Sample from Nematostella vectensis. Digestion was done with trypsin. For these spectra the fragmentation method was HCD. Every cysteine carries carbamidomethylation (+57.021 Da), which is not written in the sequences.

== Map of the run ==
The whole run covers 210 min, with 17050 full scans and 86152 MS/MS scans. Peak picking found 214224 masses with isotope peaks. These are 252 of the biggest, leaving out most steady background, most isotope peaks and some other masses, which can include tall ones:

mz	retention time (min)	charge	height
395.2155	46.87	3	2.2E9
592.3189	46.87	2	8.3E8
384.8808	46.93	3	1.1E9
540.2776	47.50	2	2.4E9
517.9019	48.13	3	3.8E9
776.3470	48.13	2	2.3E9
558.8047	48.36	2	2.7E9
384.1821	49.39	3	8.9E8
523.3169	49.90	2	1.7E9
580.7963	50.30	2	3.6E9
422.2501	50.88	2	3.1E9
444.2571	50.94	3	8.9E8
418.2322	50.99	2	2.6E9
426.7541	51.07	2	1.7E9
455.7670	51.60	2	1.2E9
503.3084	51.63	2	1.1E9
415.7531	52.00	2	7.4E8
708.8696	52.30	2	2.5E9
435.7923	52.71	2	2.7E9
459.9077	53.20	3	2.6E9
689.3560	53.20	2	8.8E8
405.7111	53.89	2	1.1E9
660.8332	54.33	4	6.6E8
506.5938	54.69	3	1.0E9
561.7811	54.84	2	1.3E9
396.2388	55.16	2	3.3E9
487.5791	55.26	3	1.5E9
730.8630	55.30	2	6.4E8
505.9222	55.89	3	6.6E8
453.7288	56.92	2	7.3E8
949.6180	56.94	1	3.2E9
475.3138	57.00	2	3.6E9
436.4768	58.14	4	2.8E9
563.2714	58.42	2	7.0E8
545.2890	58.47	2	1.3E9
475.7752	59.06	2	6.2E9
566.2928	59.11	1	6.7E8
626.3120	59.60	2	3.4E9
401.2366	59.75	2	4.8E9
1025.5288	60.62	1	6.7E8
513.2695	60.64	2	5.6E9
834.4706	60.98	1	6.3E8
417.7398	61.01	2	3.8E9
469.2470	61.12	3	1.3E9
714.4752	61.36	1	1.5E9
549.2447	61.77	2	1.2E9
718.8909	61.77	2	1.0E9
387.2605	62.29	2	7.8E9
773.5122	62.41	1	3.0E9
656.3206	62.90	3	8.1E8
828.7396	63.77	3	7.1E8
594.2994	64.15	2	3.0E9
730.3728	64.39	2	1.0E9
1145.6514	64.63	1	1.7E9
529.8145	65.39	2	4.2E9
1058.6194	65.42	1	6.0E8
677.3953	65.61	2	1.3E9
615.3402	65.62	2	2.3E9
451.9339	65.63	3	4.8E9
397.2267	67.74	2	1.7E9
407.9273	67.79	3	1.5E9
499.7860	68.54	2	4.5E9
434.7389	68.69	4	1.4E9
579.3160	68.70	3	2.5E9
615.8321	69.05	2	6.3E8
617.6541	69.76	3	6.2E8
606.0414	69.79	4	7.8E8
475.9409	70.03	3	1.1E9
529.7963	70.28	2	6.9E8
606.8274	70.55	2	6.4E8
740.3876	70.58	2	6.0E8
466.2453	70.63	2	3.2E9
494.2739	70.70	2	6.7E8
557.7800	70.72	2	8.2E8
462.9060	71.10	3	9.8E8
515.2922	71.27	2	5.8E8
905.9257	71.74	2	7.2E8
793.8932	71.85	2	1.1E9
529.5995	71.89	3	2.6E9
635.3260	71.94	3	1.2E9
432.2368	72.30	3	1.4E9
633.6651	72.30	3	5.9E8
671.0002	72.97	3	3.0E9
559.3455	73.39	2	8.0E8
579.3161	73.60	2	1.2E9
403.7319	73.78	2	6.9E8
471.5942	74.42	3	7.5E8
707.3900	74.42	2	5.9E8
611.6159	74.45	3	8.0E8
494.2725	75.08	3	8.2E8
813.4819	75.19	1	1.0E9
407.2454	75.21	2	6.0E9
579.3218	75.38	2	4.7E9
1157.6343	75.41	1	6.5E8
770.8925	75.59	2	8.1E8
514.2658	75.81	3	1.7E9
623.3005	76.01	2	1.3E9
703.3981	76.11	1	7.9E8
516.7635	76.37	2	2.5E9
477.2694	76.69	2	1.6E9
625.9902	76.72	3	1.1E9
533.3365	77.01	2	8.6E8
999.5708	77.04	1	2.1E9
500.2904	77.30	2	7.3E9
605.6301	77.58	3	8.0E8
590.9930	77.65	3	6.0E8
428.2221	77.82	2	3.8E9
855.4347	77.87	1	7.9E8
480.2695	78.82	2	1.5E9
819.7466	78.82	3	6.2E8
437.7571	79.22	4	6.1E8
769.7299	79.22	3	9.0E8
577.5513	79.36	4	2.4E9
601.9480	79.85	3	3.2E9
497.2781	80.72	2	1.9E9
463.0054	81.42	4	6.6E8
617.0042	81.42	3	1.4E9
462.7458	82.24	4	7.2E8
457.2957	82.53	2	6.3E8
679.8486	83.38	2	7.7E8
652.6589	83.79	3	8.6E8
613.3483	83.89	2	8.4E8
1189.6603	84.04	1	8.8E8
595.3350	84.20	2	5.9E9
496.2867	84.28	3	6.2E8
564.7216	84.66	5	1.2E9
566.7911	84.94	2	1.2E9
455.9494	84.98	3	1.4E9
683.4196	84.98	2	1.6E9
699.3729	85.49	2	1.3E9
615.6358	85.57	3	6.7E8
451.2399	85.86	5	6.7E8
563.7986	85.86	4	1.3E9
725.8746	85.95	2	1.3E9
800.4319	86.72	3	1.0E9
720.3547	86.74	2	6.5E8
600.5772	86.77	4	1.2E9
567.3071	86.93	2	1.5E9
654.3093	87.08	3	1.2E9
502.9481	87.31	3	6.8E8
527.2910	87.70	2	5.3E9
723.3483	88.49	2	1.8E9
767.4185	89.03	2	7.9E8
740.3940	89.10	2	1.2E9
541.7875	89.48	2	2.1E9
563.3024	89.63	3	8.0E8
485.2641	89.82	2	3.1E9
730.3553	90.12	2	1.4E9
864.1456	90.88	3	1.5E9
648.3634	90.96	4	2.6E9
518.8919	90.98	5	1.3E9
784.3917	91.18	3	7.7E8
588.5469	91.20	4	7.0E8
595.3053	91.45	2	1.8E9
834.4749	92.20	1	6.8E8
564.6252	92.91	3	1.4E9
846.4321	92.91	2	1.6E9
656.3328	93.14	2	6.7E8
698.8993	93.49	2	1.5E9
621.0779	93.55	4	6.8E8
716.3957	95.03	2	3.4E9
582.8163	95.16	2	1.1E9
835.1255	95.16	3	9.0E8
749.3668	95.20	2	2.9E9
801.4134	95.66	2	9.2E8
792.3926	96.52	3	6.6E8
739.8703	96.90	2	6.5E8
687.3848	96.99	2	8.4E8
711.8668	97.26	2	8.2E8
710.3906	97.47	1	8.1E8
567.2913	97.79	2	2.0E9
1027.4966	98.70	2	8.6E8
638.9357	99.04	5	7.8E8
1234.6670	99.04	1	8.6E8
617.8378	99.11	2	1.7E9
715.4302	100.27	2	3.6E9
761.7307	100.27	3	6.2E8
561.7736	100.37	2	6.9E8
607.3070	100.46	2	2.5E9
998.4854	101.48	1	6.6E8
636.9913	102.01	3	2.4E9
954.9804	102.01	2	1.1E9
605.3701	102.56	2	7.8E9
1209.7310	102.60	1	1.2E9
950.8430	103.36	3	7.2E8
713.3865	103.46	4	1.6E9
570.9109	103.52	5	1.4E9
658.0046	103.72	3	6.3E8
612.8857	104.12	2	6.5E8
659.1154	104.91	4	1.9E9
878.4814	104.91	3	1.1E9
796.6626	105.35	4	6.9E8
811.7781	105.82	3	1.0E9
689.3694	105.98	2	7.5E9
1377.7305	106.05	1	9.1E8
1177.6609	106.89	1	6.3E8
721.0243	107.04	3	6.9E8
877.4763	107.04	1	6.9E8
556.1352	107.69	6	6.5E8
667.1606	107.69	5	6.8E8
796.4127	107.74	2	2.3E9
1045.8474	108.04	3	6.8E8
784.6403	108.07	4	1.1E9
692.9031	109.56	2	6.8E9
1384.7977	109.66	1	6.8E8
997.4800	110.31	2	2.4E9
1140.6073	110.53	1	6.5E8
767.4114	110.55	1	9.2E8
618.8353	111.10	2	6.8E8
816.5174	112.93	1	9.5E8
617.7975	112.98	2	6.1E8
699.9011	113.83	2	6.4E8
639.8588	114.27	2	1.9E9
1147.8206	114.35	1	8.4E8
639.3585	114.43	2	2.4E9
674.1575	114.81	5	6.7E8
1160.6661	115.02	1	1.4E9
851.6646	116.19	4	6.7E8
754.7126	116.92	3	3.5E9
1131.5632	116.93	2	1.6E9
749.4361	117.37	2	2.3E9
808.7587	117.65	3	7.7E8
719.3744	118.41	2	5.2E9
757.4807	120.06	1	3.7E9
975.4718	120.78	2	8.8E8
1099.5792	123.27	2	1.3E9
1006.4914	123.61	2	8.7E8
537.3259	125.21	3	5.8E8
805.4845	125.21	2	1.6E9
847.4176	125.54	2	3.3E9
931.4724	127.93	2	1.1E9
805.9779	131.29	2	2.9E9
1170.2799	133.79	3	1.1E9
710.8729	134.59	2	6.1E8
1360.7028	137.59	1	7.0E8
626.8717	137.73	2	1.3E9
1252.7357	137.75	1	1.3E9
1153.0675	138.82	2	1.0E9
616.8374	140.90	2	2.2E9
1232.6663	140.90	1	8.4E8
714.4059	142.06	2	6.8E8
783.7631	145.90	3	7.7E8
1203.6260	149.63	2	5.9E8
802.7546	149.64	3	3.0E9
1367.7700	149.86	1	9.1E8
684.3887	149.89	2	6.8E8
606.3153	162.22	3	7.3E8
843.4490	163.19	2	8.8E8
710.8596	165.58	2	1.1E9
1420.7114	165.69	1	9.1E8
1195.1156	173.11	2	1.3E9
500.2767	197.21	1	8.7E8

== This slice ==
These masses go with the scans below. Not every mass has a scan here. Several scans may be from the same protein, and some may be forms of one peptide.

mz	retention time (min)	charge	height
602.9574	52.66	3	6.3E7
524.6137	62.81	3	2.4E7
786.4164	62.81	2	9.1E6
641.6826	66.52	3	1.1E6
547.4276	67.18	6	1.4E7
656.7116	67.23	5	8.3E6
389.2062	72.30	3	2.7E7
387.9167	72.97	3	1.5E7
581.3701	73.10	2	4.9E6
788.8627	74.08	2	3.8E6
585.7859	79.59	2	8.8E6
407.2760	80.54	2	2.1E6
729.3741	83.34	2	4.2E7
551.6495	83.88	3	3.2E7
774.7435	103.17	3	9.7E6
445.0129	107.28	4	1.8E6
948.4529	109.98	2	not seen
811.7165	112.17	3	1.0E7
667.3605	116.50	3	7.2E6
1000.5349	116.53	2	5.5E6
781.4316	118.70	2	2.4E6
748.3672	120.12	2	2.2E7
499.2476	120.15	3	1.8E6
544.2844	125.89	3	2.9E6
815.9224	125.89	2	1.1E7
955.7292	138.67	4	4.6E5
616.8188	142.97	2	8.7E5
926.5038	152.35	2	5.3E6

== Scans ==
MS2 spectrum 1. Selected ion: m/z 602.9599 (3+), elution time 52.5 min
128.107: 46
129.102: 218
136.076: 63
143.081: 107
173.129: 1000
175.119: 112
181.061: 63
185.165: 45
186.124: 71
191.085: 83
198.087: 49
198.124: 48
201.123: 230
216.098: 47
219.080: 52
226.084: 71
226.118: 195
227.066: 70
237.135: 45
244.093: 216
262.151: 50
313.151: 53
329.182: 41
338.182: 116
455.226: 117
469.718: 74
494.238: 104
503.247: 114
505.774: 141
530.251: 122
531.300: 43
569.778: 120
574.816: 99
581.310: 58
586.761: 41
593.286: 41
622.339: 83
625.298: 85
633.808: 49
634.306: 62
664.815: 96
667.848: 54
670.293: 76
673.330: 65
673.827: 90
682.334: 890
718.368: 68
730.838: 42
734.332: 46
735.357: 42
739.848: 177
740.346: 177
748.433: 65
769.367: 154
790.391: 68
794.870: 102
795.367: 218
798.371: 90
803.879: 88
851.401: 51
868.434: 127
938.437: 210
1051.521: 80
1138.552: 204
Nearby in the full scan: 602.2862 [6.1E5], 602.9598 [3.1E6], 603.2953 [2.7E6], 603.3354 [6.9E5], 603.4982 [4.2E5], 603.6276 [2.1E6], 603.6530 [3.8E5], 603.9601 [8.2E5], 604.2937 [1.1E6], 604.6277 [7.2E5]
Best hit: SLQDPQSLSNDKTMSR (confidence 99%)
From: Very long-chain specific acyl-CoA dehydrogenase, mitochondrial (NEMVEDRAFT_v1g226991, A7SA87)
Assigned peaks: 173.129 -> a2+, 175.119 -> y1+, 191.085 -> int(MS-CO), 198.087 -> int(QS-H2O), 198.124 -> int(PQ-CO), 201.123 -> b2+, 216.098 -> int(QS), 219.080 -> int(MS), 226.118 -> int(PQ), 244.093 -> int(QD), 262.151 -> y2+, 313.151 -> int(PQS), 329.182 -> b3+, 469.718 -> y8++, 494.238 -> y4+, 569.778 -> y10++, 622.339 -> y5+, 625.298 -> y11-NH3++, 633.808 -> y11++, 634.306 -> y11++ 13C, 673.330 -> y12-H2O++, 673.827 -> y12-NH3++, 682.334 -> y12++, 730.838 -> y13-H2O++, 739.848 -> y13++, 740.346 -> y13++ 13C, 794.870 -> y14-H2O++, 795.367 -> y14-NH3++, 803.879 -> y14++, 851.401 -> y7+, 938.437 -> y8+, 1051.521 -> y9+, 1138.552 -> y10+

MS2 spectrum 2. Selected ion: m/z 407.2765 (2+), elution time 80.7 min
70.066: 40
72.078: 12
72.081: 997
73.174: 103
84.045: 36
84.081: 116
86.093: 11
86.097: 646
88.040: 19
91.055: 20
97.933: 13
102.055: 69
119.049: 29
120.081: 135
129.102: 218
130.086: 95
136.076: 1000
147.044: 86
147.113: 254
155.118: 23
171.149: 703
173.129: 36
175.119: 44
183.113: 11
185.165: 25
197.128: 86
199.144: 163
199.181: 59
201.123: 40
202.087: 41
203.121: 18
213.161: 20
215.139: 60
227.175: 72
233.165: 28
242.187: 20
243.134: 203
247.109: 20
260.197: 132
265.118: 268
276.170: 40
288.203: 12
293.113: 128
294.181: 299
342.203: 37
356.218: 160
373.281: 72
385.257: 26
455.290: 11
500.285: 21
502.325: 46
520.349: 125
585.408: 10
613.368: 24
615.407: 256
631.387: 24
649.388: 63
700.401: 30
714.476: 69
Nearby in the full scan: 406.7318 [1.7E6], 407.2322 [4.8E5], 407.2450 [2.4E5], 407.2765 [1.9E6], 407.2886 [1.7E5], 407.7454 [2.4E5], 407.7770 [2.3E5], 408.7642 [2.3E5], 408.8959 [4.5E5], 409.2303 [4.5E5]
Best hit: VVLEILK (confidence 95%)
From: Translation initiation factor eIF2B subunit alpha (NEMVEDRAFT_v1g246207, A7SMK4)
Assigned peaks: 72.081 -> Imm-V, 84.045 -> Imm-E-H2O, 84.081 -> Imm-K-NH3, 86.097 -> Imm-L/I, 102.055 -> Imm-E, 129.102 -> y1-H2O+, 130.086 -> y1-NH3+, 147.113 -> y1+, 171.149 -> a2+, 185.165 -> int(VL-CO), 199.144 -> b2+, 199.181 -> int(IL-CO), 213.161 -> int(VL), 215.139 -> int(LE-CO), 227.175 -> int(IL), 242.187 -> y2-H2O+, 243.134 -> int(LE), 260.197 -> y2+, 342.203 -> int(VLE), 356.218 -> int(LEI), 373.281 -> y3+, 455.290 -> int(VLEI), 502.325 -> y4+, 615.407 -> y5+, 714.476 -> y6+

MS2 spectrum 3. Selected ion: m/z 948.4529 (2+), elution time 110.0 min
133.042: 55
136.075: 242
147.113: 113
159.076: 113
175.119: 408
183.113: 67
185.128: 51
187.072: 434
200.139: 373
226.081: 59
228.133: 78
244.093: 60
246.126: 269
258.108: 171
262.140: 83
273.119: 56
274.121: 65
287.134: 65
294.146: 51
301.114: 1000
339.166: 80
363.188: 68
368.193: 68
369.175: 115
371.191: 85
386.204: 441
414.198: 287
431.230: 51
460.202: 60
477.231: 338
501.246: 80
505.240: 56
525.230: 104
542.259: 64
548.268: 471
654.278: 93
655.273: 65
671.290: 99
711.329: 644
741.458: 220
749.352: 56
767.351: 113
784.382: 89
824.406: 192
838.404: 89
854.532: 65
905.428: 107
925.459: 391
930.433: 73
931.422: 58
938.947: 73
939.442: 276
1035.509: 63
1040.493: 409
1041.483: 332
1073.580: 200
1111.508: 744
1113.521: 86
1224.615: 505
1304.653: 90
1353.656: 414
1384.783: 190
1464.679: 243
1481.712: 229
Best hit: GENIQELADTIYANTDK as its M+1 isotope (confidence 99%)
From: Deoxyribonuclease TATDN1 (NEMVEDRAFT_v1g81932, A7RI60)
Assigned peaks: 136.075 -> Imm-Y, 147.113 -> y1+, 159.076 -> a2+, 185.128 -> int(LA), 187.072 -> b2+, 200.139 -> int(NI-CO), 226.081 -> int(EN-H2O), 228.133 -> int(NI), 244.093 -> int(EN), 258.108 -> int(QE), 262.140 -> y2+, 273.119 -> a3+, 287.134 -> int(ANT), 301.114 -> b3+, 363.188 -> y3+, 371.191 -> int(IQE), 386.204 -> a4+, 414.198 -> b4+, 460.202 -> y4-NH3+, 477.231 -> y4+, 525.230 -> b5-NH3+, 542.259 -> b5+, 548.268 -> y5+, 654.278 -> b6-NH3+, 671.290 -> b6+, 711.329 -> y6+, 767.351 -> b7-NH3+, 784.382 -> b7+, 824.406 -> y7+, 838.404 -> b8-NH3+, 925.459 -> y8+, 938.947 -> precursor-H2O++, 939.442 -> precursor-NH3++, 1040.493 -> y9+, 1224.615 -> y11+, 1353.656 -> y12+, 1464.679 -> y13-NH3+, 1481.712 -> y13+

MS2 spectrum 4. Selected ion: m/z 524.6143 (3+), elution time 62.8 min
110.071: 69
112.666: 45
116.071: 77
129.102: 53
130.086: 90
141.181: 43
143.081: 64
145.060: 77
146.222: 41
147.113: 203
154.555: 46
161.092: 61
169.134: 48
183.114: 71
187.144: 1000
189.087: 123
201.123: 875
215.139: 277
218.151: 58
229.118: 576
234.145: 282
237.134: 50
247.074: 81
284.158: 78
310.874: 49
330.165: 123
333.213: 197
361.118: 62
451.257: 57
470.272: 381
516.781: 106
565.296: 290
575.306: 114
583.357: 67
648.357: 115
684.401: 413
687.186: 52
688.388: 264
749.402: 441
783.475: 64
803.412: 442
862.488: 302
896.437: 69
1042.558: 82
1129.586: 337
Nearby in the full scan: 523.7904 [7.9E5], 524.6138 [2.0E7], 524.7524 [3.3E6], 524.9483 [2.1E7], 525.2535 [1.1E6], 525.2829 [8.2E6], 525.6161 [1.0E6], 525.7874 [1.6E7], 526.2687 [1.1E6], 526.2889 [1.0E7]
Best hit: VETLSGSDVTIHVSK (confidence 99%)
From: FAS1 domain-containing protein (NEMVEDRAFT_v1g957, A7SGF8)
Assigned peaks: 110.071 -> Imm-H, 129.102 -> y1-H2O+, 130.086 -> y1-NH3+, 145.060 -> int(SG), 147.113 -> y1+, 187.144 -> int(TL-CO), 201.123 -> a2+, 215.139 -> int(TL), 229.118 -> b2+, 234.145 -> y2+, 237.134 -> int(HV), 330.165 -> b3+, 333.213 -> y3+, 470.272 -> y4+, 565.296 -> y11++, 583.357 -> y5+, 684.401 -> y6+, 783.475 -> y7+, 1042.558 -> y10+, 1129.586 -> y11+

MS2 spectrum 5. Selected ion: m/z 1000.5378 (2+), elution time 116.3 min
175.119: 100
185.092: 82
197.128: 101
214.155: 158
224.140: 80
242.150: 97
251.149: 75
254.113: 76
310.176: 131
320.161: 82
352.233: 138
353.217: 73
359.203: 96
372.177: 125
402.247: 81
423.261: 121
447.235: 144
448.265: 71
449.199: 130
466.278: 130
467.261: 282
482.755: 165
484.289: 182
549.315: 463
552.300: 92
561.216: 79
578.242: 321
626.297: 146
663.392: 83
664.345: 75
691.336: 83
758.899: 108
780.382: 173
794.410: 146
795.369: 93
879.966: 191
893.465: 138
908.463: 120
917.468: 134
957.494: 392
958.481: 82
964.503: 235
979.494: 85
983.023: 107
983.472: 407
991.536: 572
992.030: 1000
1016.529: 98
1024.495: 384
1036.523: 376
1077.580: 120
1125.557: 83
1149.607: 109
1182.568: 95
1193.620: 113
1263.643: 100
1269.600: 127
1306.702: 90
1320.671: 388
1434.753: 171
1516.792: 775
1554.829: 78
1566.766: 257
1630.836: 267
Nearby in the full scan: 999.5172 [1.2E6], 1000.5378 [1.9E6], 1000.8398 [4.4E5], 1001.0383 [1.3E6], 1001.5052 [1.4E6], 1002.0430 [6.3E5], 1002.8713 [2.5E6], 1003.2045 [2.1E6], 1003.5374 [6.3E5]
Best hit: QLKNPVGNIGALMDFGLGR (confidence 99%)
From: Very long-chain specific acyl-CoA dehydrogenase, mitochondrial (NEMVEDRAFT_v1g226991, A7SA87)
Assigned peaks: 175.119 -> y1+, 197.128 -> int(PV), 214.155 -> a2+, 224.140 -> b2-H2O+, 242.150 -> b2+, 352.233 -> b3-H2O+, 353.217 -> b3-NH3+, 402.247 -> y4+, 466.278 -> b4-H2O+, 467.261 -> b4-NH3+, 484.289 -> b4+, 549.315 -> y5+, 664.345 -> y6+, 758.899 -> y15++, 879.966 -> y17++, 908.463 -> y8+, 979.494 -> y9+, 991.536 -> precursor-H2O++, 992.030 -> precursor-NH3++, 1036.523 -> y10+, 1149.607 -> y11+, 1263.643 -> y12+, 1320.671 -> y13+, 1434.753 -> b14-NH3+, 1516.792 -> y15+, 1630.836 -> y16+
Likely co-fragmented peptide: HLMNNGLLALTGAQPSLSGTPGMLGYGMAK (3+), giving 251.149 -> b2+, 626.297 -> y6+, 780.382 -> b7+, 893.465 -> b8+, 964.503 -> b9+, 1024.495 -> y10+, 1077.580 -> b10+, 1182.568 -> y12+, 1269.600 -> y13+, 1566.766 -> y16+

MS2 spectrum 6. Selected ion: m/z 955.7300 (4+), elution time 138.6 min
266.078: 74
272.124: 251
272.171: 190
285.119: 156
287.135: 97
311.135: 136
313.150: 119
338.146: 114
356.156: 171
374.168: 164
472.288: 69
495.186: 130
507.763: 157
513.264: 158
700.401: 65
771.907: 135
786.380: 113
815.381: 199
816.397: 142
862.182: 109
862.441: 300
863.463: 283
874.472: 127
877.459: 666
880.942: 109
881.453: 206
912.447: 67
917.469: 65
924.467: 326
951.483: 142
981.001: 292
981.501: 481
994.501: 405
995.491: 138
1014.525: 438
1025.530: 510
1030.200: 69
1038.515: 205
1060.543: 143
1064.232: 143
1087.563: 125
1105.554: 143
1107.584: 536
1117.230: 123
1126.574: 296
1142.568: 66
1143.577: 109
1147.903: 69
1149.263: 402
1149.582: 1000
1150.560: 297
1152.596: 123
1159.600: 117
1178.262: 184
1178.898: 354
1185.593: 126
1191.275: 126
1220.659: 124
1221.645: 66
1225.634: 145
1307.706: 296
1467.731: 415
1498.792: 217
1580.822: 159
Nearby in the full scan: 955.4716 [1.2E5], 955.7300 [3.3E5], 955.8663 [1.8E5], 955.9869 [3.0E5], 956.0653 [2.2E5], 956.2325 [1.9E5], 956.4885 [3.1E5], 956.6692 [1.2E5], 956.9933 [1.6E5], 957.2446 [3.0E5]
Best hit: GSAASPCTGTSAIKDLQNVISSMSTNLIHPTPLYMR as its M+1 isotope (confidence 90%)
From: Transcriptional repressor p66 coiled-coil MBD2-interaction domain-containing protein (NEMVEDRAFT_v1g247547, A7SUU6)
Assigned peaks: 287.135 -> b4+, 356.156 -> b5-H2O+, 374.168 -> b5+, 507.763 -> y8++, 771.907 -> y13++, 877.459 -> y7+, 880.942 -> y15++, 924.467 -> y16++, 981.001 -> y17++, 981.501 -> b29+++, 1014.525 -> y8+, 1087.563 -> y19++, 1142.568 -> y20-H2O++, 1149.263 -> y31+++, 1178.262 -> y32+++, 1225.634 -> y34+++

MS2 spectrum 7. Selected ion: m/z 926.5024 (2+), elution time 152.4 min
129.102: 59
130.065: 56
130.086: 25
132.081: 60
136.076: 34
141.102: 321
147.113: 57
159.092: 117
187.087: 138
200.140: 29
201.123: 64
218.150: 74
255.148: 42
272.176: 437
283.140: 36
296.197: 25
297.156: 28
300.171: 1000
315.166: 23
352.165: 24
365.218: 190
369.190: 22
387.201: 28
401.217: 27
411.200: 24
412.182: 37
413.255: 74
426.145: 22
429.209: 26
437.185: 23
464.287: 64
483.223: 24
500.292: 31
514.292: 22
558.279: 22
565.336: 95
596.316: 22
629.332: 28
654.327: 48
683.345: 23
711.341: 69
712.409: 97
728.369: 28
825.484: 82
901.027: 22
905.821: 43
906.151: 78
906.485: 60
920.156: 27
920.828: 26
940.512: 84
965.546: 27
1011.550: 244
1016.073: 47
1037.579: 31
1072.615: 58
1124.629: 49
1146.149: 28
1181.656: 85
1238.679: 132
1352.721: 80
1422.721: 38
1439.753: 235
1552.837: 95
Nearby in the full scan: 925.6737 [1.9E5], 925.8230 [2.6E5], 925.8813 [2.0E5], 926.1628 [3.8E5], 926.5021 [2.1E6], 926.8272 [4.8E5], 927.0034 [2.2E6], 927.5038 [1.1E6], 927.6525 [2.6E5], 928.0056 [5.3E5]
Best hit: LWISNGGIADIFTVFAK (confidence 98%)
From: Very long-chain specific acyl-CoA dehydrogenase, mitochondrial (NEMVEDRAFT_v1g226991, A7SA87)
Assigned peaks: 129.102 -> y1-H2O+, 130.086 -> y1-NH3+, 147.113 -> y1+, 159.092 -> Imm-W, 200.140 -> y2-H2O+, 201.123 -> y2-NH3+, 218.150 -> y2+, 272.176 -> a2+, 297.156 -> int(ISN-H2O), 300.171 -> b2+, 315.166 -> int(ISN), 365.218 -> y3+, 369.190 -> int(WIS-H2O), 387.201 -> int(WIS), 413.255 -> b3+, 464.287 -> y4+, 500.292 -> b4+, 565.336 -> y5+, 596.316 -> b5-H2O+, 654.327 -> b6-NH3+, 711.341 -> b7-NH3+, 712.409 -> y6+, 728.369 -> b7+, 825.484 -> y7+, 940.512 -> y8+, 1011.550 -> y9+, 1124.629 -> y10+, 1181.656 -> y11+, 1238.679 -> y12+, 1352.721 -> y13+, 1422.721 -> y14-NH3+, 1439.753 -> y14+, 1552.837 -> y15+

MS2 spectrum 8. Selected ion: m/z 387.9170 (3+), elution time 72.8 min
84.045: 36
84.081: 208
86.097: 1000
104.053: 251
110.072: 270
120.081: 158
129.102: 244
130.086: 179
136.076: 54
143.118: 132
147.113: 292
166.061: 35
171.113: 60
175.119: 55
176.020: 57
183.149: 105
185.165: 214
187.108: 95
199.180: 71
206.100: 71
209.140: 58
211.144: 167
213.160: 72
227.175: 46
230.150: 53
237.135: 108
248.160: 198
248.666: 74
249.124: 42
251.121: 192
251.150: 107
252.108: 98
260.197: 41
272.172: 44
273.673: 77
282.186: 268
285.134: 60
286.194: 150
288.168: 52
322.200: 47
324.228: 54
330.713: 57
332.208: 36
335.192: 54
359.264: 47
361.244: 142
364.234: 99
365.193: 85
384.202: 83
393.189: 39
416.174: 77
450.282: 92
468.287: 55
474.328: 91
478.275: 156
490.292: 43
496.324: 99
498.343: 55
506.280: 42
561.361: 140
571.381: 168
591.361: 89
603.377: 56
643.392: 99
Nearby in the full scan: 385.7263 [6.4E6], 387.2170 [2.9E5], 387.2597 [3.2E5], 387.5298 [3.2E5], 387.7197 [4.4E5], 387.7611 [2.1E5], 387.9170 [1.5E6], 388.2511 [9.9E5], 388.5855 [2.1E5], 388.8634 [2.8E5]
Best hit: ILHNIPLLTK (confidence 99%)
From: FAS1 domain-containing protein (NEMVEDRAFT_v1g957, A7SGF8)
Assigned peaks: 84.081 -> Imm-K-NH3, 86.097 -> Imm-L/I, 110.072 -> Imm-H, 129.102 -> y1-H2O+, 130.086 -> y1-NH3+, 147.113 -> y1+, 183.149 -> int(IP-CO), 199.180 -> a2+, 211.144 -> int(IP), 227.175 -> b2+, 230.150 -> y2-H2O+, 248.160 -> y2+, 251.150 -> int(LH), 252.108 -> int(HN), 286.194 -> y5++, 324.228 -> int(IPL), 361.244 -> y3+, 364.234 -> b3+, 365.193 -> int(LHN), 450.282 -> a4+, 468.287 -> y8++, 474.328 -> y4+, 478.275 -> b4+, 571.381 -> y5+, 591.361 -> b5+

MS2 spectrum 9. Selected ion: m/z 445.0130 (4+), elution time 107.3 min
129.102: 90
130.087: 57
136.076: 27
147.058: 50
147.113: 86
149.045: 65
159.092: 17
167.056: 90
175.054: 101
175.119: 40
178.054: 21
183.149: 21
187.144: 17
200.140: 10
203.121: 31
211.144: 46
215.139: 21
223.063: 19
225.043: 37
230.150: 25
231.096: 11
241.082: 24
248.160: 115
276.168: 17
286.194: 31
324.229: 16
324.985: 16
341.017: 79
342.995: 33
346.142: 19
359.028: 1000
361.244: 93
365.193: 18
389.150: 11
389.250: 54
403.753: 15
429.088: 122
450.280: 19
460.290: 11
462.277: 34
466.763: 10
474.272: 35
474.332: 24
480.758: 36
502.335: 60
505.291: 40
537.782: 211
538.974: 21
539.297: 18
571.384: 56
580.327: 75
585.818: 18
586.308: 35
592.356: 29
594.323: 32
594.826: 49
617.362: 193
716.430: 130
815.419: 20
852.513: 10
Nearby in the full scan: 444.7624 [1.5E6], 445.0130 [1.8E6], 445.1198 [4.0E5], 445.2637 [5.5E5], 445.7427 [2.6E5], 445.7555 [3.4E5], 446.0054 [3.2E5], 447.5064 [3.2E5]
Best hit: EELDKILHNIPLLTK as its M+1 isotope (confidence 90%)
From: FAS1 domain-containing protein (NEMVEDRAFT_v1g957, A7SGF8)
Assigned peaks: 129.102 -> y1-H2O+, 130.087 -> y1-NH3+, 147.113 -> y1+, 230.150 -> y2-H2O+, 231.096 -> a2+, 241.082 -> b2-H2O+, 248.160 -> y2+, 286.194 -> y5++, 324.229 -> int(IPL), 361.244 -> y3+, 365.193 -> int(LHN), 474.332 -> y4+, 480.758 -> b8-H2O++, 537.782 -> b9-H2O++, 571.384 -> y5+, 594.323 -> b10-H2O++, 594.826 -> b10-H2O++ 13C

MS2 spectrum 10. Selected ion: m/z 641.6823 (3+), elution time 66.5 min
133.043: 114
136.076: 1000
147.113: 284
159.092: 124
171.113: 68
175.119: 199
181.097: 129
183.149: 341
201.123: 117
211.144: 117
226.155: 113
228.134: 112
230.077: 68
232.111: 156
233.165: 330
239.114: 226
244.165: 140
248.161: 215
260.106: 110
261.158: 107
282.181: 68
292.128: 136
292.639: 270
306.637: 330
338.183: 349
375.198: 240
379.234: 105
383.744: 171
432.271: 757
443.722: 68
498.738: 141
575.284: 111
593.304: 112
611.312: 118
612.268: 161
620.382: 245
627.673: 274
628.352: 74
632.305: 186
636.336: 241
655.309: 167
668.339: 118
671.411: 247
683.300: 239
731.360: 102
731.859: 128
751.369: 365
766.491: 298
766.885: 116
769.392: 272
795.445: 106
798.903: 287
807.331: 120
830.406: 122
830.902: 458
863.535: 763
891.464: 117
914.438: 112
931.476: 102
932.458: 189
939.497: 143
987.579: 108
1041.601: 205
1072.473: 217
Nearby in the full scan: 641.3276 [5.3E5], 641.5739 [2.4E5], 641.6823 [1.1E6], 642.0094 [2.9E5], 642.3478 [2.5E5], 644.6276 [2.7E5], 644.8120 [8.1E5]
Best hit: THVTTAGTYQPPIAIQPK (confidence 99%)
From: Transcriptional repressor p66 coiled-coil MBD2-interaction domain-containing protein (NEMVEDRAFT_v1g247547, A7SUU6)
Assigned peaks: 136.076 -> Imm-Y, 147.113 -> y1+, 183.149 -> int(PI-CO), 201.123 -> int(VT), 211.144 -> int(PI), 226.155 -> y2-H2O+, 239.114 -> b2+, 244.165 -> y2+, 282.181 -> int(PIA), 292.128 -> int(YQ), 338.183 -> b3+, 379.234 -> int(PPIA), 383.744 -> y7++, 432.271 -> y8++, 593.304 -> b6-H2O+, 611.312 -> b6+, 628.352 -> y11++, 668.339 -> b7+, 751.369 -> b8-H2O+, 766.491 -> y7+, 769.392 -> b8+, 863.535 -> y8+, 914.438 -> b9-H2O+, 932.458 -> b9+

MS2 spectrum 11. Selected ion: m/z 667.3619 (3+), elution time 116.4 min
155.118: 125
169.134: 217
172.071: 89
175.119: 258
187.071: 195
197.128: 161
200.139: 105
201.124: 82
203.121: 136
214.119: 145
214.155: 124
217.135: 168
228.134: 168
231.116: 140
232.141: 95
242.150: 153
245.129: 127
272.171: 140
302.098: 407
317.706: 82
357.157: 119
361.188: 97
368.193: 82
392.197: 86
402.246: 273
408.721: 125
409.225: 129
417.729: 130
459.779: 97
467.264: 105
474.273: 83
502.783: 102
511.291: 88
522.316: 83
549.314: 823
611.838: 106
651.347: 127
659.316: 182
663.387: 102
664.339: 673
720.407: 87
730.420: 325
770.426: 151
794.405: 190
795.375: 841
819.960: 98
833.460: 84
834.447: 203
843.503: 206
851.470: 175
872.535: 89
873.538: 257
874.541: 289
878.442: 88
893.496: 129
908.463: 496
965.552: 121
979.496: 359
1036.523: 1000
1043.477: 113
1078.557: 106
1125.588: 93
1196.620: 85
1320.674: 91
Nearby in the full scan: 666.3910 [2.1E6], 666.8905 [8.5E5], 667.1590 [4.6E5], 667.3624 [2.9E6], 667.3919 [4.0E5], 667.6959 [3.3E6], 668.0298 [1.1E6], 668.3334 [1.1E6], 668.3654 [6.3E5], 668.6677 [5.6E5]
Same neutral mass as scan 5, at another charge and at about the same time. Recurring here: that scan's y1+, y4+, y5+, y6+, y8+, y9+, y10+ and y13+.
Best hit: QLKNPVGNIGALMDFGLGR (confidence 99%)
From: Very long-chain specific acyl-CoA dehydrogenase, mitochondrial (NEMVEDRAFT_v1g226991, A7SA87)
Assigned peaks: 169.134 -> int(PV-CO), 172.071 -> int(GN), 175.119 -> y1+, 197.128 -> int(PV), 200.139 -> int(NI-CO), 214.155 -> a2+, 228.134 -> int(NI), 232.141 -> y2+, 242.150 -> b2+, 368.193 -> int(NPVG), 402.246 -> y4+, 417.729 -> b8-NH3++, 467.264 -> b4-NH3+, 474.273 -> b9-NH3++, 502.783 -> b10-NH3++, 511.291 -> b10++, 549.314 -> y5+, 663.387 -> b6-NH3+, 664.339 -> y6+, 720.407 -> b7-NH3+, 795.375 -> y7+, 833.460 -> b8-H2O+, 834.447 -> b8-NH3+, 851.470 -> b8+, 908.463 -> y8+, 979.496 -> y9+, 1036.523 -> y10+, 1320.674 -> y13+
Likely co-fragmented peptide: THLDALYDNLLSQNLLR (3+), giving 651.347 -> b6+, 730.420 -> y6+, 843.503 -> y7+, 1043.477 -> b9+

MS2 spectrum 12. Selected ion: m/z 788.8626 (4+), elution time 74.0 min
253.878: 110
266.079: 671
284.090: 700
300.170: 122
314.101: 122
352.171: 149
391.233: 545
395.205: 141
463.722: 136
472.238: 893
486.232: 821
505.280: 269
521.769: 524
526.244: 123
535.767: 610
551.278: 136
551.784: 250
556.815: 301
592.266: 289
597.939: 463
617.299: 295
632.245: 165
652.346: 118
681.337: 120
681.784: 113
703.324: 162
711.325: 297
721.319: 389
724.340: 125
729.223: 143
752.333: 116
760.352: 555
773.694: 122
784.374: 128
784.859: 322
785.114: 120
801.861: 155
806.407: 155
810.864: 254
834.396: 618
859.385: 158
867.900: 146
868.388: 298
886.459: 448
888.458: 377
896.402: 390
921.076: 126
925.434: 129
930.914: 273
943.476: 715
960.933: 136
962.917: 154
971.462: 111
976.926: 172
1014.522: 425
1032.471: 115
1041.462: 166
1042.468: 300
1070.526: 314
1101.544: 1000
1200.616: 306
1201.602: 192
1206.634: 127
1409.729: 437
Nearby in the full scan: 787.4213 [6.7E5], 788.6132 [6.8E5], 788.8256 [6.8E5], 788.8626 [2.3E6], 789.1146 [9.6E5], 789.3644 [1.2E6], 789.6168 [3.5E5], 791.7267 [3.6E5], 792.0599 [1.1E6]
Best hit: AGNHGFHIHVYGDNTNGCVSAGPHFNPFK as its M+1 isotope (confidence 98%)
From: Superoxide dismutase [Cu-Zn] (NEMVEDRAFT_v1g165732, A7S2P2)
Assigned peaks: 391.233 -> y3+, 395.205 -> y6++, 463.722 -> y8-NH3++, 472.238 -> y8++, 486.232 -> b9++, 505.280 -> y4+, 535.767 -> b10++, 551.278 -> y10++, 551.784 -> y10++ 13C, 597.939 -> b17+++, 617.299 -> b11++, 652.346 -> y5+, 703.324 -> b13++, 721.319 -> b7+, 760.352 -> b14++, 801.861 -> b15-H2O++, 806.407 -> a8+, 810.864 -> b15++, 834.396 -> b8+, 859.385 -> b16-NH3++, 867.900 -> b16++, 886.459 -> y7+, 896.402 -> b17++, 921.076 -> b26+++, 943.476 -> y8+, 971.462 -> b9+, 1014.522 -> y9+, 1032.471 -> y19-H2O++, 1041.462 -> y19++, 1070.526 -> b10+, 1101.544 -> y10+, 1200.616 -> y11+

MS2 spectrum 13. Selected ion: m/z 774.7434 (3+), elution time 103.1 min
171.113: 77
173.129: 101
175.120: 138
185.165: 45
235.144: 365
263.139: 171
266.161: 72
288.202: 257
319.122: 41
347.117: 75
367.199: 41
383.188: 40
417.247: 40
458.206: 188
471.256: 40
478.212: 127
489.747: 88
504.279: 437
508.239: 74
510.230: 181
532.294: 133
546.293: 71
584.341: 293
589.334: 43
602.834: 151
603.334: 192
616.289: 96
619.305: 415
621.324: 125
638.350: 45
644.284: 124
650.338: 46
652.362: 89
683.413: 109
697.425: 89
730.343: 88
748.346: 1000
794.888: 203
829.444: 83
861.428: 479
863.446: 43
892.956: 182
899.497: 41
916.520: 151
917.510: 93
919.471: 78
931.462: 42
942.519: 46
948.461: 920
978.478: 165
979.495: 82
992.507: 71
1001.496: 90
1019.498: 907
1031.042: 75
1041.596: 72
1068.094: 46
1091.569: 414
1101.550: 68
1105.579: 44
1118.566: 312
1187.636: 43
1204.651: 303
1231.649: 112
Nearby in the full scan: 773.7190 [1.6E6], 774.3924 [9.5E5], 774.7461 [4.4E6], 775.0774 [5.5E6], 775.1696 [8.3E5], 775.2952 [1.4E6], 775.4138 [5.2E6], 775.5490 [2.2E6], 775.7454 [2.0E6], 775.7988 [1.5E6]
Best hit: VYSSAIKNDLLVASLEDSEIR (confidence 99%)
From: FAS1 domain-containing protein (NEMVEDRAFT_v1g957, A7SGF8)
Assigned peaks: 171.113 -> int(VA), 175.120 -> y1+, 235.144 -> a2+, 263.139 -> b2+, 288.202 -> y2+, 417.247 -> y3+, 471.256 -> int(IKND), 489.747 -> b9++, 504.279 -> y4+, 508.239 -> b5+, 546.293 -> b10++, 602.834 -> b11++, 603.334 -> b11++ 13C, 619.305 -> y5+, 621.324 -> b6+, 652.362 -> b12++, 730.343 -> y6-H2O+, 748.346 -> y6+, 861.428 -> y7+, 948.461 -> y8+, 978.478 -> b9+, 1001.496 -> y9-H2O+, 1019.498 -> y9+, 1091.569 -> b10+, 1101.550 -> y10-NH3+, 1118.566 -> y10+, 1187.636 -> b11-NH3+, 1204.651 -> b11+, 1231.649 -> y11+

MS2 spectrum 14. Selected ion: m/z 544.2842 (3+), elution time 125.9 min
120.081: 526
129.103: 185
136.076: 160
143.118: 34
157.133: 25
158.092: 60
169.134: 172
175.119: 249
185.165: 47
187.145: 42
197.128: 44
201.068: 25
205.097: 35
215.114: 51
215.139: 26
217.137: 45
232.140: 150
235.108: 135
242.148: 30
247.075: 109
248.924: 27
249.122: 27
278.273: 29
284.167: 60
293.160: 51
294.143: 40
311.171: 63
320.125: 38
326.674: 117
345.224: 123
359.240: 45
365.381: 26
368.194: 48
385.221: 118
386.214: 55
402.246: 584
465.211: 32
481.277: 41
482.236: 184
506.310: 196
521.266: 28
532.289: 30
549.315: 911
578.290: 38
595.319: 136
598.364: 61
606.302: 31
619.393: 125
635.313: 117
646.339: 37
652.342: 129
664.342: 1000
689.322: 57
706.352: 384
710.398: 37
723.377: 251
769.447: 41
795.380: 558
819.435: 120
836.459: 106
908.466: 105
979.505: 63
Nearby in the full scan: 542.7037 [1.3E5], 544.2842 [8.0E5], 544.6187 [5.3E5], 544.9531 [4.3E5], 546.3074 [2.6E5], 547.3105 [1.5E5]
Compared with scan 5, this peptide measures about 369.23 Da lighter. Shared peaks include that scan's y1+, y4+, y5+, y6+, y8+ and y9+.
Best hit: NPVGNIGALMDFGLGR (confidence 99%)
From: Very long-chain specific acyl-CoA dehydrogenase, mitochondrial (NEMVEDRAFT_v1g226991, A7SA87)
Assigned peaks: 120.081 -> Imm-F, 158.092 -> y1-NH3+, 169.134 -> int(PV-CO), 175.119 -> y1+, 197.128 -> int(PV), 205.097 -> int(FG), 215.114 -> y2-NH3+, 232.140 -> y2+, 242.148 -> int(IGA), 247.075 -> int(MD), 293.160 -> b3-H2O+, 294.143 -> b3-NH3+, 311.171 -> b3+, 320.125 -> int(DFG), 345.224 -> y3+, 368.194 -> b4+, 385.221 -> y4-NH3+, 402.246 -> y4+, 465.211 -> b5-NH3+, 481.277 -> int(PVGNI), 482.236 -> b5+, 532.289 -> y5-NH3+, 549.315 -> y5+, 578.290 -> b6-NH3+, 595.319 -> b6+, 635.313 -> b7-NH3+, 646.339 -> y6-H2O+, 652.342 -> b7+, 664.342 -> y6+, 706.352 -> b8-NH3+, 723.377 -> b8+, 795.380 -> y7+, 819.435 -> b9-NH3+, 836.459 -> b9+, 908.466 -> y8+, 979.505 -> y9+

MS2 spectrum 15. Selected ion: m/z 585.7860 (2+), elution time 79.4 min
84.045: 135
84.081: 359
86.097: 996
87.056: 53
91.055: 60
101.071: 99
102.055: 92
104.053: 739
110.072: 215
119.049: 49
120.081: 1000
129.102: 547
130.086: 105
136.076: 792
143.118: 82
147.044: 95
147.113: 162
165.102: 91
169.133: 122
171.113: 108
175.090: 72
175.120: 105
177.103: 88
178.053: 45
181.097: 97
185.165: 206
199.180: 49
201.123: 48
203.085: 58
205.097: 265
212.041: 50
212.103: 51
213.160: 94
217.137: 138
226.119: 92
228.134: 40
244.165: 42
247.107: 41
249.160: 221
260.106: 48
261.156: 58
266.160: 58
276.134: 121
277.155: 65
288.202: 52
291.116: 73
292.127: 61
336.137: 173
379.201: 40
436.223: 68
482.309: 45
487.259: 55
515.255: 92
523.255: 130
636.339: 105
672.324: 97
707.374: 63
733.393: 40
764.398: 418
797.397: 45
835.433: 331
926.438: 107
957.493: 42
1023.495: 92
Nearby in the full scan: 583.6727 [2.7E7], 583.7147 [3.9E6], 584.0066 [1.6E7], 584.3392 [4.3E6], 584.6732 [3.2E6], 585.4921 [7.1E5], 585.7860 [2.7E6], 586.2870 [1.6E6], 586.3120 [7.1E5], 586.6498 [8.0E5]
Best hit: FGMAGALSGTMK (confidence 99%)
From: Very long-chain specific acyl-CoA dehydrogenase, mitochondrial (NEMVEDRAFT_v1g226991, A7SA87)
Assigned peaks: 84.081 -> Imm-K-NH3, 86.097 -> Imm-L/I, 104.053 -> Imm-M, 120.081 -> Imm-F, 129.102 -> y1-H2O+, 130.086 -> y1-NH3+, 147.113 -> y1+, 175.090 -> int(MA-CO), 177.103 -> a2+, 201.123 -> int(LS), 203.085 -> int(MA), 205.097 -> b2+, 260.106 -> int(GMA), 336.137 -> b3+, 379.201 -> y3+, 436.223 -> y4+, 523.255 -> y5+, 636.339 -> y6+, 707.374 -> y7+, 764.398 -> y8+, 835.433 -> y9+, 1023.495 -> y11+

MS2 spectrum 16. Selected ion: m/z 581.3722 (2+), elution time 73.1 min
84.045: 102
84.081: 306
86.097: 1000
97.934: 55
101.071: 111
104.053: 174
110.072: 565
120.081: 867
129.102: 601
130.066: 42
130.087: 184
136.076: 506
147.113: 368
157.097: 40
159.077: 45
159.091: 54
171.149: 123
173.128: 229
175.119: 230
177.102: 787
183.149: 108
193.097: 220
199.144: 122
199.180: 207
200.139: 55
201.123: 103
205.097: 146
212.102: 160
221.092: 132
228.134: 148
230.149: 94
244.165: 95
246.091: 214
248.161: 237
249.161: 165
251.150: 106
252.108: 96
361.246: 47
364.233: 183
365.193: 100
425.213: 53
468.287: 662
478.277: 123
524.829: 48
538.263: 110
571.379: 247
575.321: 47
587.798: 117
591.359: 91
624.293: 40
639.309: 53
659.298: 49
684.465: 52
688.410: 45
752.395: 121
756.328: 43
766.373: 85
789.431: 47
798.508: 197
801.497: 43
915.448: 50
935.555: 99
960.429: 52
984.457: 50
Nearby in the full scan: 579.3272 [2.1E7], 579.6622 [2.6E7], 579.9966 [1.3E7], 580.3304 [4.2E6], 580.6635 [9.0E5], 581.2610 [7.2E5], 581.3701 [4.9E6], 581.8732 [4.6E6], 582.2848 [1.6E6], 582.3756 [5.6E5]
The same neutral mass as scan 8, at another charge and at about the same time. The peaks in common include that scan's b3+, b4+, b5+, y1+, y2+, y3+, y5+ and y8++.
Best hit: ILHNIPLLTK (confidence 99%)
From: FAS1 domain-containing protein (NEMVEDRAFT_v1g957, A7SGF8)
Assigned peaks: 84.081 -> Imm-K-NH3, 86.097 -> Imm-L/I, 110.072 -> Imm-H, 129.102 -> y1-H2O+, 130.087 -> y1-NH3+, 147.113 -> y1+, 199.180 -> a2+, 230.149 -> y2-H2O+, 248.161 -> y2+, 361.246 -> y3+, 364.233 -> b3+, 365.193 -> int(LHN), 468.287 -> y8++, 478.277 -> b4+, 524.829 -> y9++, 571.379 -> y5+, 591.359 -> b5+, 684.465 -> y6+, 688.410 -> b6+, 798.508 -> y7+, 801.497 -> b7+

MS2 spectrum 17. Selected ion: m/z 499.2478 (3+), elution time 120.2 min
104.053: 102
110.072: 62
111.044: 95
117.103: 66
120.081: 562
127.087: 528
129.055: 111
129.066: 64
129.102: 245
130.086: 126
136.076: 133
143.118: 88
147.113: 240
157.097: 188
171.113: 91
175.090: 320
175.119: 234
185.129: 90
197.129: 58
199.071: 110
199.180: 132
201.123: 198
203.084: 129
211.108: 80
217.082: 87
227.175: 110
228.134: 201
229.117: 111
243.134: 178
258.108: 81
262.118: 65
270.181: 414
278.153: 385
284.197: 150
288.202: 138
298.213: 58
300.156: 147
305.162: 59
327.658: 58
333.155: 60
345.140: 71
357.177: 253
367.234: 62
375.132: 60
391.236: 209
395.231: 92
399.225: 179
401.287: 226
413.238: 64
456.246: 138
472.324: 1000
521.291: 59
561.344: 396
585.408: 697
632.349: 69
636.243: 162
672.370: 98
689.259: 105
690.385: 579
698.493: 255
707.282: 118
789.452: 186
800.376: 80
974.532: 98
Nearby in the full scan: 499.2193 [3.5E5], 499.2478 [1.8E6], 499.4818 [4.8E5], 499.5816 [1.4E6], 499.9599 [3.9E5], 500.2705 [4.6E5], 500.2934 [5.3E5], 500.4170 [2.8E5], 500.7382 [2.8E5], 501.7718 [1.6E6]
Best hit: AMGDFGGAVEGLLMK (confidence 99%)
From: Very long-chain specific acyl-CoA dehydrogenase, mitochondrial (NEMVEDRAFT_v1g226991, A7SA87)
Assigned peaks: 104.053 -> Imm-M, 120.081 -> Imm-F, 129.102 -> y1-H2O+, 130.086 -> y1-NH3+, 147.113 -> y1+, 175.090 -> a2+, 203.084 -> b2+, 228.134 -> int(GAV), 262.118 -> int(FGG), 278.153 -> y2+, 284.197 -> int(GLL), 300.156 -> int(AVE), 333.155 -> int(FGGA), 357.177 -> int(GAVE), 375.132 -> b4+, 391.236 -> y3+, 395.231 -> y7++, 399.225 -> int(VEGL), 413.238 -> int(EGLL), 561.344 -> y5+, 636.243 -> b7+, 672.370 -> y6-H2O+, 690.385 -> y6+, 707.282 -> b8+, 789.452 -> y7+, 974.532 -> y10+

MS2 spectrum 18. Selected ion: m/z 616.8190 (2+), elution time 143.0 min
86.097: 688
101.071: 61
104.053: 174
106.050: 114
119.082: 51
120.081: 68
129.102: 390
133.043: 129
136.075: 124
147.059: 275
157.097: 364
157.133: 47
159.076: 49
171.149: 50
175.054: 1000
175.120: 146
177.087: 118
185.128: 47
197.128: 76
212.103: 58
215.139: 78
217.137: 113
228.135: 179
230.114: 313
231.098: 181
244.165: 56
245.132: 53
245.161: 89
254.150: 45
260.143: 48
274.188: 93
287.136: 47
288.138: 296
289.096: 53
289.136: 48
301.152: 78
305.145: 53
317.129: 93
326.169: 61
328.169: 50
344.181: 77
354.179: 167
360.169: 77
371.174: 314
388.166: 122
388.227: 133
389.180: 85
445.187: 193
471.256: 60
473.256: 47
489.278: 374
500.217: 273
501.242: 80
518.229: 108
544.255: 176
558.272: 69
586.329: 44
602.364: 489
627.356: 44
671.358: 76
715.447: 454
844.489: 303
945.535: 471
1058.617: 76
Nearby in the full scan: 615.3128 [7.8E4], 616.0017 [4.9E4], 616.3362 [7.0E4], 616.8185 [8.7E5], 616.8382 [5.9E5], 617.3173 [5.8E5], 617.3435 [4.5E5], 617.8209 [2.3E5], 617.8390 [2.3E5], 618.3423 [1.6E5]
Best hit: [Carbamyl]-LACGVIGITQAS (confidence 90%)
From: Superoxide dismutase [Cu-Zn] (NEMVEDRAFT_v1g165732, A7S2P2)
Assigned peaks: 86.097 -> Imm-L/I, 101.071 -> Imm-Q, 106.050 -> y1+, 129.102 -> a1+, 133.043 -> Imm-C(cam), 157.097 -> b1+, 159.076 -> y2-H2O+, 177.087 -> y2+, 228.135 -> b2+, 287.136 -> y3-H2O+, 289.096 -> int(ACG), 301.152 -> int(TQA), 305.145 -> y3+, 317.129 -> int(CGV), 360.169 -> a3+, 388.166 -> b3+, 445.187 -> b4+, 544.255 -> b5+

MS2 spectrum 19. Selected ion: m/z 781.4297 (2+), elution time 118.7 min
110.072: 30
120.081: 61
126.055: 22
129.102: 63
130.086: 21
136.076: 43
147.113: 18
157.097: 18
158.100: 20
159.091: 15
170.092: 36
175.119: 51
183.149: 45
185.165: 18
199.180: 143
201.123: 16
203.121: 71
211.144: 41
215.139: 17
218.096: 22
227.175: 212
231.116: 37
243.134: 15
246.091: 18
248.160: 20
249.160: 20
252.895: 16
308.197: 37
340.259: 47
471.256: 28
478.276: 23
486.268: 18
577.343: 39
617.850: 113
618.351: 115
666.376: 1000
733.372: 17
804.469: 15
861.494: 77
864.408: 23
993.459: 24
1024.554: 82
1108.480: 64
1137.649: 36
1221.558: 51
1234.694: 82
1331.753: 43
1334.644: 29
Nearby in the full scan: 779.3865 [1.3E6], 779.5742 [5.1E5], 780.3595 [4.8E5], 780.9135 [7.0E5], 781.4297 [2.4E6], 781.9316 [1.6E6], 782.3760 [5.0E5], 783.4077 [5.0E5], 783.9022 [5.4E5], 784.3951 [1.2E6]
Best hit: MVPPLYGNIVGFVR (confidence 99%)
From: FAS1 domain-containing protein (NEMVEDRAFT_v1g957, A7SGF8)
Assigned peaks: 120.081 -> Imm-F, 129.102 -> int(VG-CO), 136.076 -> Imm-Y, 157.097 -> int(VG), 175.119 -> y1+, 183.149 -> int(PL-CO), 203.121 -> a2+, 211.144 -> int(PL), 231.116 -> b2+, 308.197 -> int(PPL), 471.256 -> int(PPLY), 478.276 -> y4+, 577.343 -> y5+, 617.850 -> y11++, 618.351 -> y11++ 13C, 666.376 -> y12++, 804.469 -> y7+, 861.494 -> y8+, 1024.554 -> y9+, 1137.649 -> y10+, 1234.694 -> y11+, 1331.753 -> y12+

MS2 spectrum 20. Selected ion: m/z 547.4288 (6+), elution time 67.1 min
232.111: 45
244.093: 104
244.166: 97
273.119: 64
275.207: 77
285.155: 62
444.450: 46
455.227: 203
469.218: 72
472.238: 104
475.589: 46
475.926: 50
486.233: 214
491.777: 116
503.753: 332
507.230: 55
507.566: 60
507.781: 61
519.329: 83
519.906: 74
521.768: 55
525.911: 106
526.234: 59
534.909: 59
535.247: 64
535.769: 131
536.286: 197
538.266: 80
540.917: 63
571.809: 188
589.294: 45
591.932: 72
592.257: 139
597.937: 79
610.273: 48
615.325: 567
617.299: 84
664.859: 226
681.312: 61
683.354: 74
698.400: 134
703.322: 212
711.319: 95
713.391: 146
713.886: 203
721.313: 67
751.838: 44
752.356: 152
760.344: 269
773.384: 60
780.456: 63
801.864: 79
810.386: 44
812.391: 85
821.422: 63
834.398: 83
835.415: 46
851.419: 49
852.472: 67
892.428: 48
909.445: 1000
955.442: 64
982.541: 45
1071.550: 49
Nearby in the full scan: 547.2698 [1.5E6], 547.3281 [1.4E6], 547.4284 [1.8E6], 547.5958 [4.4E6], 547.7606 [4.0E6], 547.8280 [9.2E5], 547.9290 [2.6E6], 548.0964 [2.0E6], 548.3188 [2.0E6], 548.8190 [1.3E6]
Best hit: AGNHGFHIHVYGDNTNGCVSAGPHFNPFKK (confidence 99%)
From: Superoxide dismutase [Cu-Zn] (NEMVEDRAFT_v1g165732, A7S2P2)
Assigned peaks: 273.119 -> int(TNG), 275.207 -> y2+, 469.218 -> b13+++, 486.233 -> b9++, 507.230 -> b14+++, 507.566 -> b14+++ 13C, 507.781 -> y8++, 519.329 -> y4+, 535.769 -> b10++, 536.286 -> y9++, 540.917 -> b15+++, 571.809 -> y10++, 597.937 -> b17+++, 615.325 -> y11++, 617.299 -> b11++, 664.859 -> y12++, 703.322 -> b13++, 721.313 -> b7+, 751.838 -> b14-NH3++, 760.344 -> b14++, 773.384 -> y14++, 801.864 -> b15-H2O++, 834.398 -> b8+

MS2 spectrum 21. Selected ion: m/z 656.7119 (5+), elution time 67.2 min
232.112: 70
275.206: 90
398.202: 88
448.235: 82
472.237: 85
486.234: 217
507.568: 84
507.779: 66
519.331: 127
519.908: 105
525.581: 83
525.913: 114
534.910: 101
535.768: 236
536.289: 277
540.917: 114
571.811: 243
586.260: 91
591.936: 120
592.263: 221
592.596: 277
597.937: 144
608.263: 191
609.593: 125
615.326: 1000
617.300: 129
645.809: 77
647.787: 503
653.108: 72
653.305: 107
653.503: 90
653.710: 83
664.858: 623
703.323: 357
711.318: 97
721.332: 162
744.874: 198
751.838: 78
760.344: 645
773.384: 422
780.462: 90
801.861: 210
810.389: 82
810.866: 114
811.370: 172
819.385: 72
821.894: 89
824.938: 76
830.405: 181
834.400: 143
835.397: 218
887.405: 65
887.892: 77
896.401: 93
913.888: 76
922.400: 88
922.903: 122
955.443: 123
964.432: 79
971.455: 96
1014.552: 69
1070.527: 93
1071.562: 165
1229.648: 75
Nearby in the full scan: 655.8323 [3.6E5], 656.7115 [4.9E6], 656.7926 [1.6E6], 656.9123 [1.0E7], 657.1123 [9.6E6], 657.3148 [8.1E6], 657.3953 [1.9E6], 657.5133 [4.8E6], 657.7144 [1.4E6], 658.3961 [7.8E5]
The same neutral mass as scan 20, in a different charge state and at about the same time. Recurring here: scan 20's y2+, y4+, y8++, y9++, y10++, y11++, y12++ and y14++.
Best hit: AGNHGFHIHVYGDNTNGCVSAGPHFNPFKK (confidence 99%)
From: Superoxide dismutase [Cu-Zn] (NEMVEDRAFT_v1g165732, A7S2P2)
Assigned peaks: 275.206 -> y2+, 486.234 -> b9++, 507.779 -> y8++, 519.331 -> y4+, 535.768 -> b10++, 536.289 -> y9++, 540.917 -> b15+++, 571.811 -> y10++, 597.937 -> b17+++, 615.326 -> y11++, 617.300 -> b11++, 645.809 -> b12++, 653.108 -> precursor-H2O^5, 653.305 -> precursor-NH3^5, 653.503 -> precursor-NH3^5 13C, 664.858 -> y12++, 703.323 -> b13++, 744.874 -> y13++, 751.838 -> b14-NH3++, 760.344 -> b14++, 773.384 -> y14++, 801.861 -> b15-H2O++, 810.866 -> b15++, 811.370 -> b15++ 13C, 821.894 -> y15-NH3++, 830.405 -> y15++, 834.400 -> b8+, 887.892 -> b17-NH3++, 896.401 -> b17++, 971.455 -> b9+, 1014.552 -> y8+, 1070.527 -> b10+, 1229.648 -> y11+

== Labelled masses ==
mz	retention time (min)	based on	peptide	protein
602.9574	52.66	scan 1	SLQDPQSLSNDKTMSR	Very long-chain specific acyl-CoA dehydrogenase, mitochondrial (A7SA87)
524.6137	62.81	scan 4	VETLSGSDVTIHVSK	FAS1 domain-containing protein (A7SGF8)
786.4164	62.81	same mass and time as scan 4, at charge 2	VETLSGSDVTIHVSK	FAS1 domain-containing protein (A7SGF8)
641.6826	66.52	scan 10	THVTTAGTYQPPIAIQPK	Transcriptional repressor p66 coiled-coil MBD2-interaction domain-containing protein (A7SUU6)
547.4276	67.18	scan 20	AGNHGFHIHVYGDNTNGCVSAGPHFNPFKK	Superoxide dismutase [Cu-Zn] (A7S2P2)
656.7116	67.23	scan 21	AGNHGFHIHVYGDNTNGCVSAGPHFNPFKK	Superoxide dismutase [Cu-Zn] (A7S2P2)
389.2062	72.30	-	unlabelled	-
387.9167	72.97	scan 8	ILHNIPLLTK	FAS1 domain-containing protein (A7SGF8)
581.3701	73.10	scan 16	ILHNIPLLTK	FAS1 domain-containing protein (A7SGF8)
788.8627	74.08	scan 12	AGNHGFHIHVYGDNTNGCVSAGPHFNPFK as its M+1 isotope	Superoxide dismutase [Cu-Zn] (A7S2P2)
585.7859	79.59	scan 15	FGMAGALSGTMK	Very long-chain specific acyl-CoA dehydrogenase, mitochondrial (A7SA87)
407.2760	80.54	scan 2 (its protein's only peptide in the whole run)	VVLEILK	Translation initiation factor eIF2B subunit alpha (A7SMK4) (rests on one peptide)
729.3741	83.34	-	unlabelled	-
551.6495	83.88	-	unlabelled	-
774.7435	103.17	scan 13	VYSSAIKNDLLVASLEDSEIR	FAS1 domain-containing protein (A7SGF8)
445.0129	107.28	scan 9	EELDKILHNIPLLTK as its M+1 isotope	FAS1 domain-containing protein (A7SGF8)
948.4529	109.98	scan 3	GENIQELADTIYANTDK as its M+1 isotope	Deoxyribonuclease TATDN1 (A7RI60)
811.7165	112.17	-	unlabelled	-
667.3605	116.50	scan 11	QLKNPVGNIGALMDFGLGR	Very long-chain specific acyl-CoA dehydrogenase, mitochondrial (A7SA87)
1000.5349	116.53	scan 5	QLKNPVGNIGALMDFGLGR	Very long-chain specific acyl-CoA dehydrogenase, mitochondrial (A7SA87)
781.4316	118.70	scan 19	MVPPLYGNIVGFVR	FAS1 domain-containing protein (A7SGF8)
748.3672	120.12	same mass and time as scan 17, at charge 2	AMGDFGGAVEGLLMK	Very long-chain specific acyl-CoA dehydrogenase, mitochondrial (A7SA87)
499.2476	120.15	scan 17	AMGDFGGAVEGLLMK	Very long-chain specific acyl-CoA dehydrogenase, mitochondrial (A7SA87)
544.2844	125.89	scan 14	NPVGNIGALMDFGLGR	Very long-chain specific acyl-CoA dehydrogenase, mitochondrial (A7SA87)
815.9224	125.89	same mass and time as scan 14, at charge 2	NPVGNIGALMDFGLGR	Very long-chain specific acyl-CoA dehydrogenase, mitochondrial (A7SA87)
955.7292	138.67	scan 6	GSAASPCTGTSAIKDLQNVISSMSTNLIHPTPLYMR as its M+1 isotope	Transcriptional repressor p66 coiled-coil MBD2-interaction domain-containing protein (A7SUU6)
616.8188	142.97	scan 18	[Carbamyl]-LACGVIGITQAS	Superoxide dismutase [Cu-Zn] (A7S2P2)
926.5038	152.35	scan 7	LWISNGGIADIFTVFAK	Very long-chain specific acyl-CoA dehydrogenase, mitochondrial (A7SA87)

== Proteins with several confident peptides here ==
- Scans 1, 5, 7, 11, 14, 15 and 17: 6 peptides of Very long-chain specific acyl-CoA dehydrogenase, mitochondrial (NEMVEDRAFT_v1g226991, A7SA87). These scans cover residues 174-190, 268-279, 416-434, 465-479 and 546-561 of its 580 residues.
- Scans 4, 8, 9, 13, 16 and 19: 5 peptides of FAS1 domain-containing protein (NEMVEDRAFT_v1g957, A7SGF8). These scans cover residues 90-110, 144-157, 201-215 and 237-251 of its 286 residues.
- Scans 6 and 10: 2 peptides of Transcriptional repressor p66 coiled-coil MBD2-interaction domain-containing protein (NEMVEDRAFT_v1g247547, A7SUU6). These scans cover residues 319-336 and 366-401 of its 730 residues.
- Scans 12, 18, 20 and 21: 3 peptides of Superoxide dismutase [Cu-Zn] (NEMVEDRAFT_v1g165732, A7S2P2). These scans cover residues 41-70 and 145-156 of its 156 residues.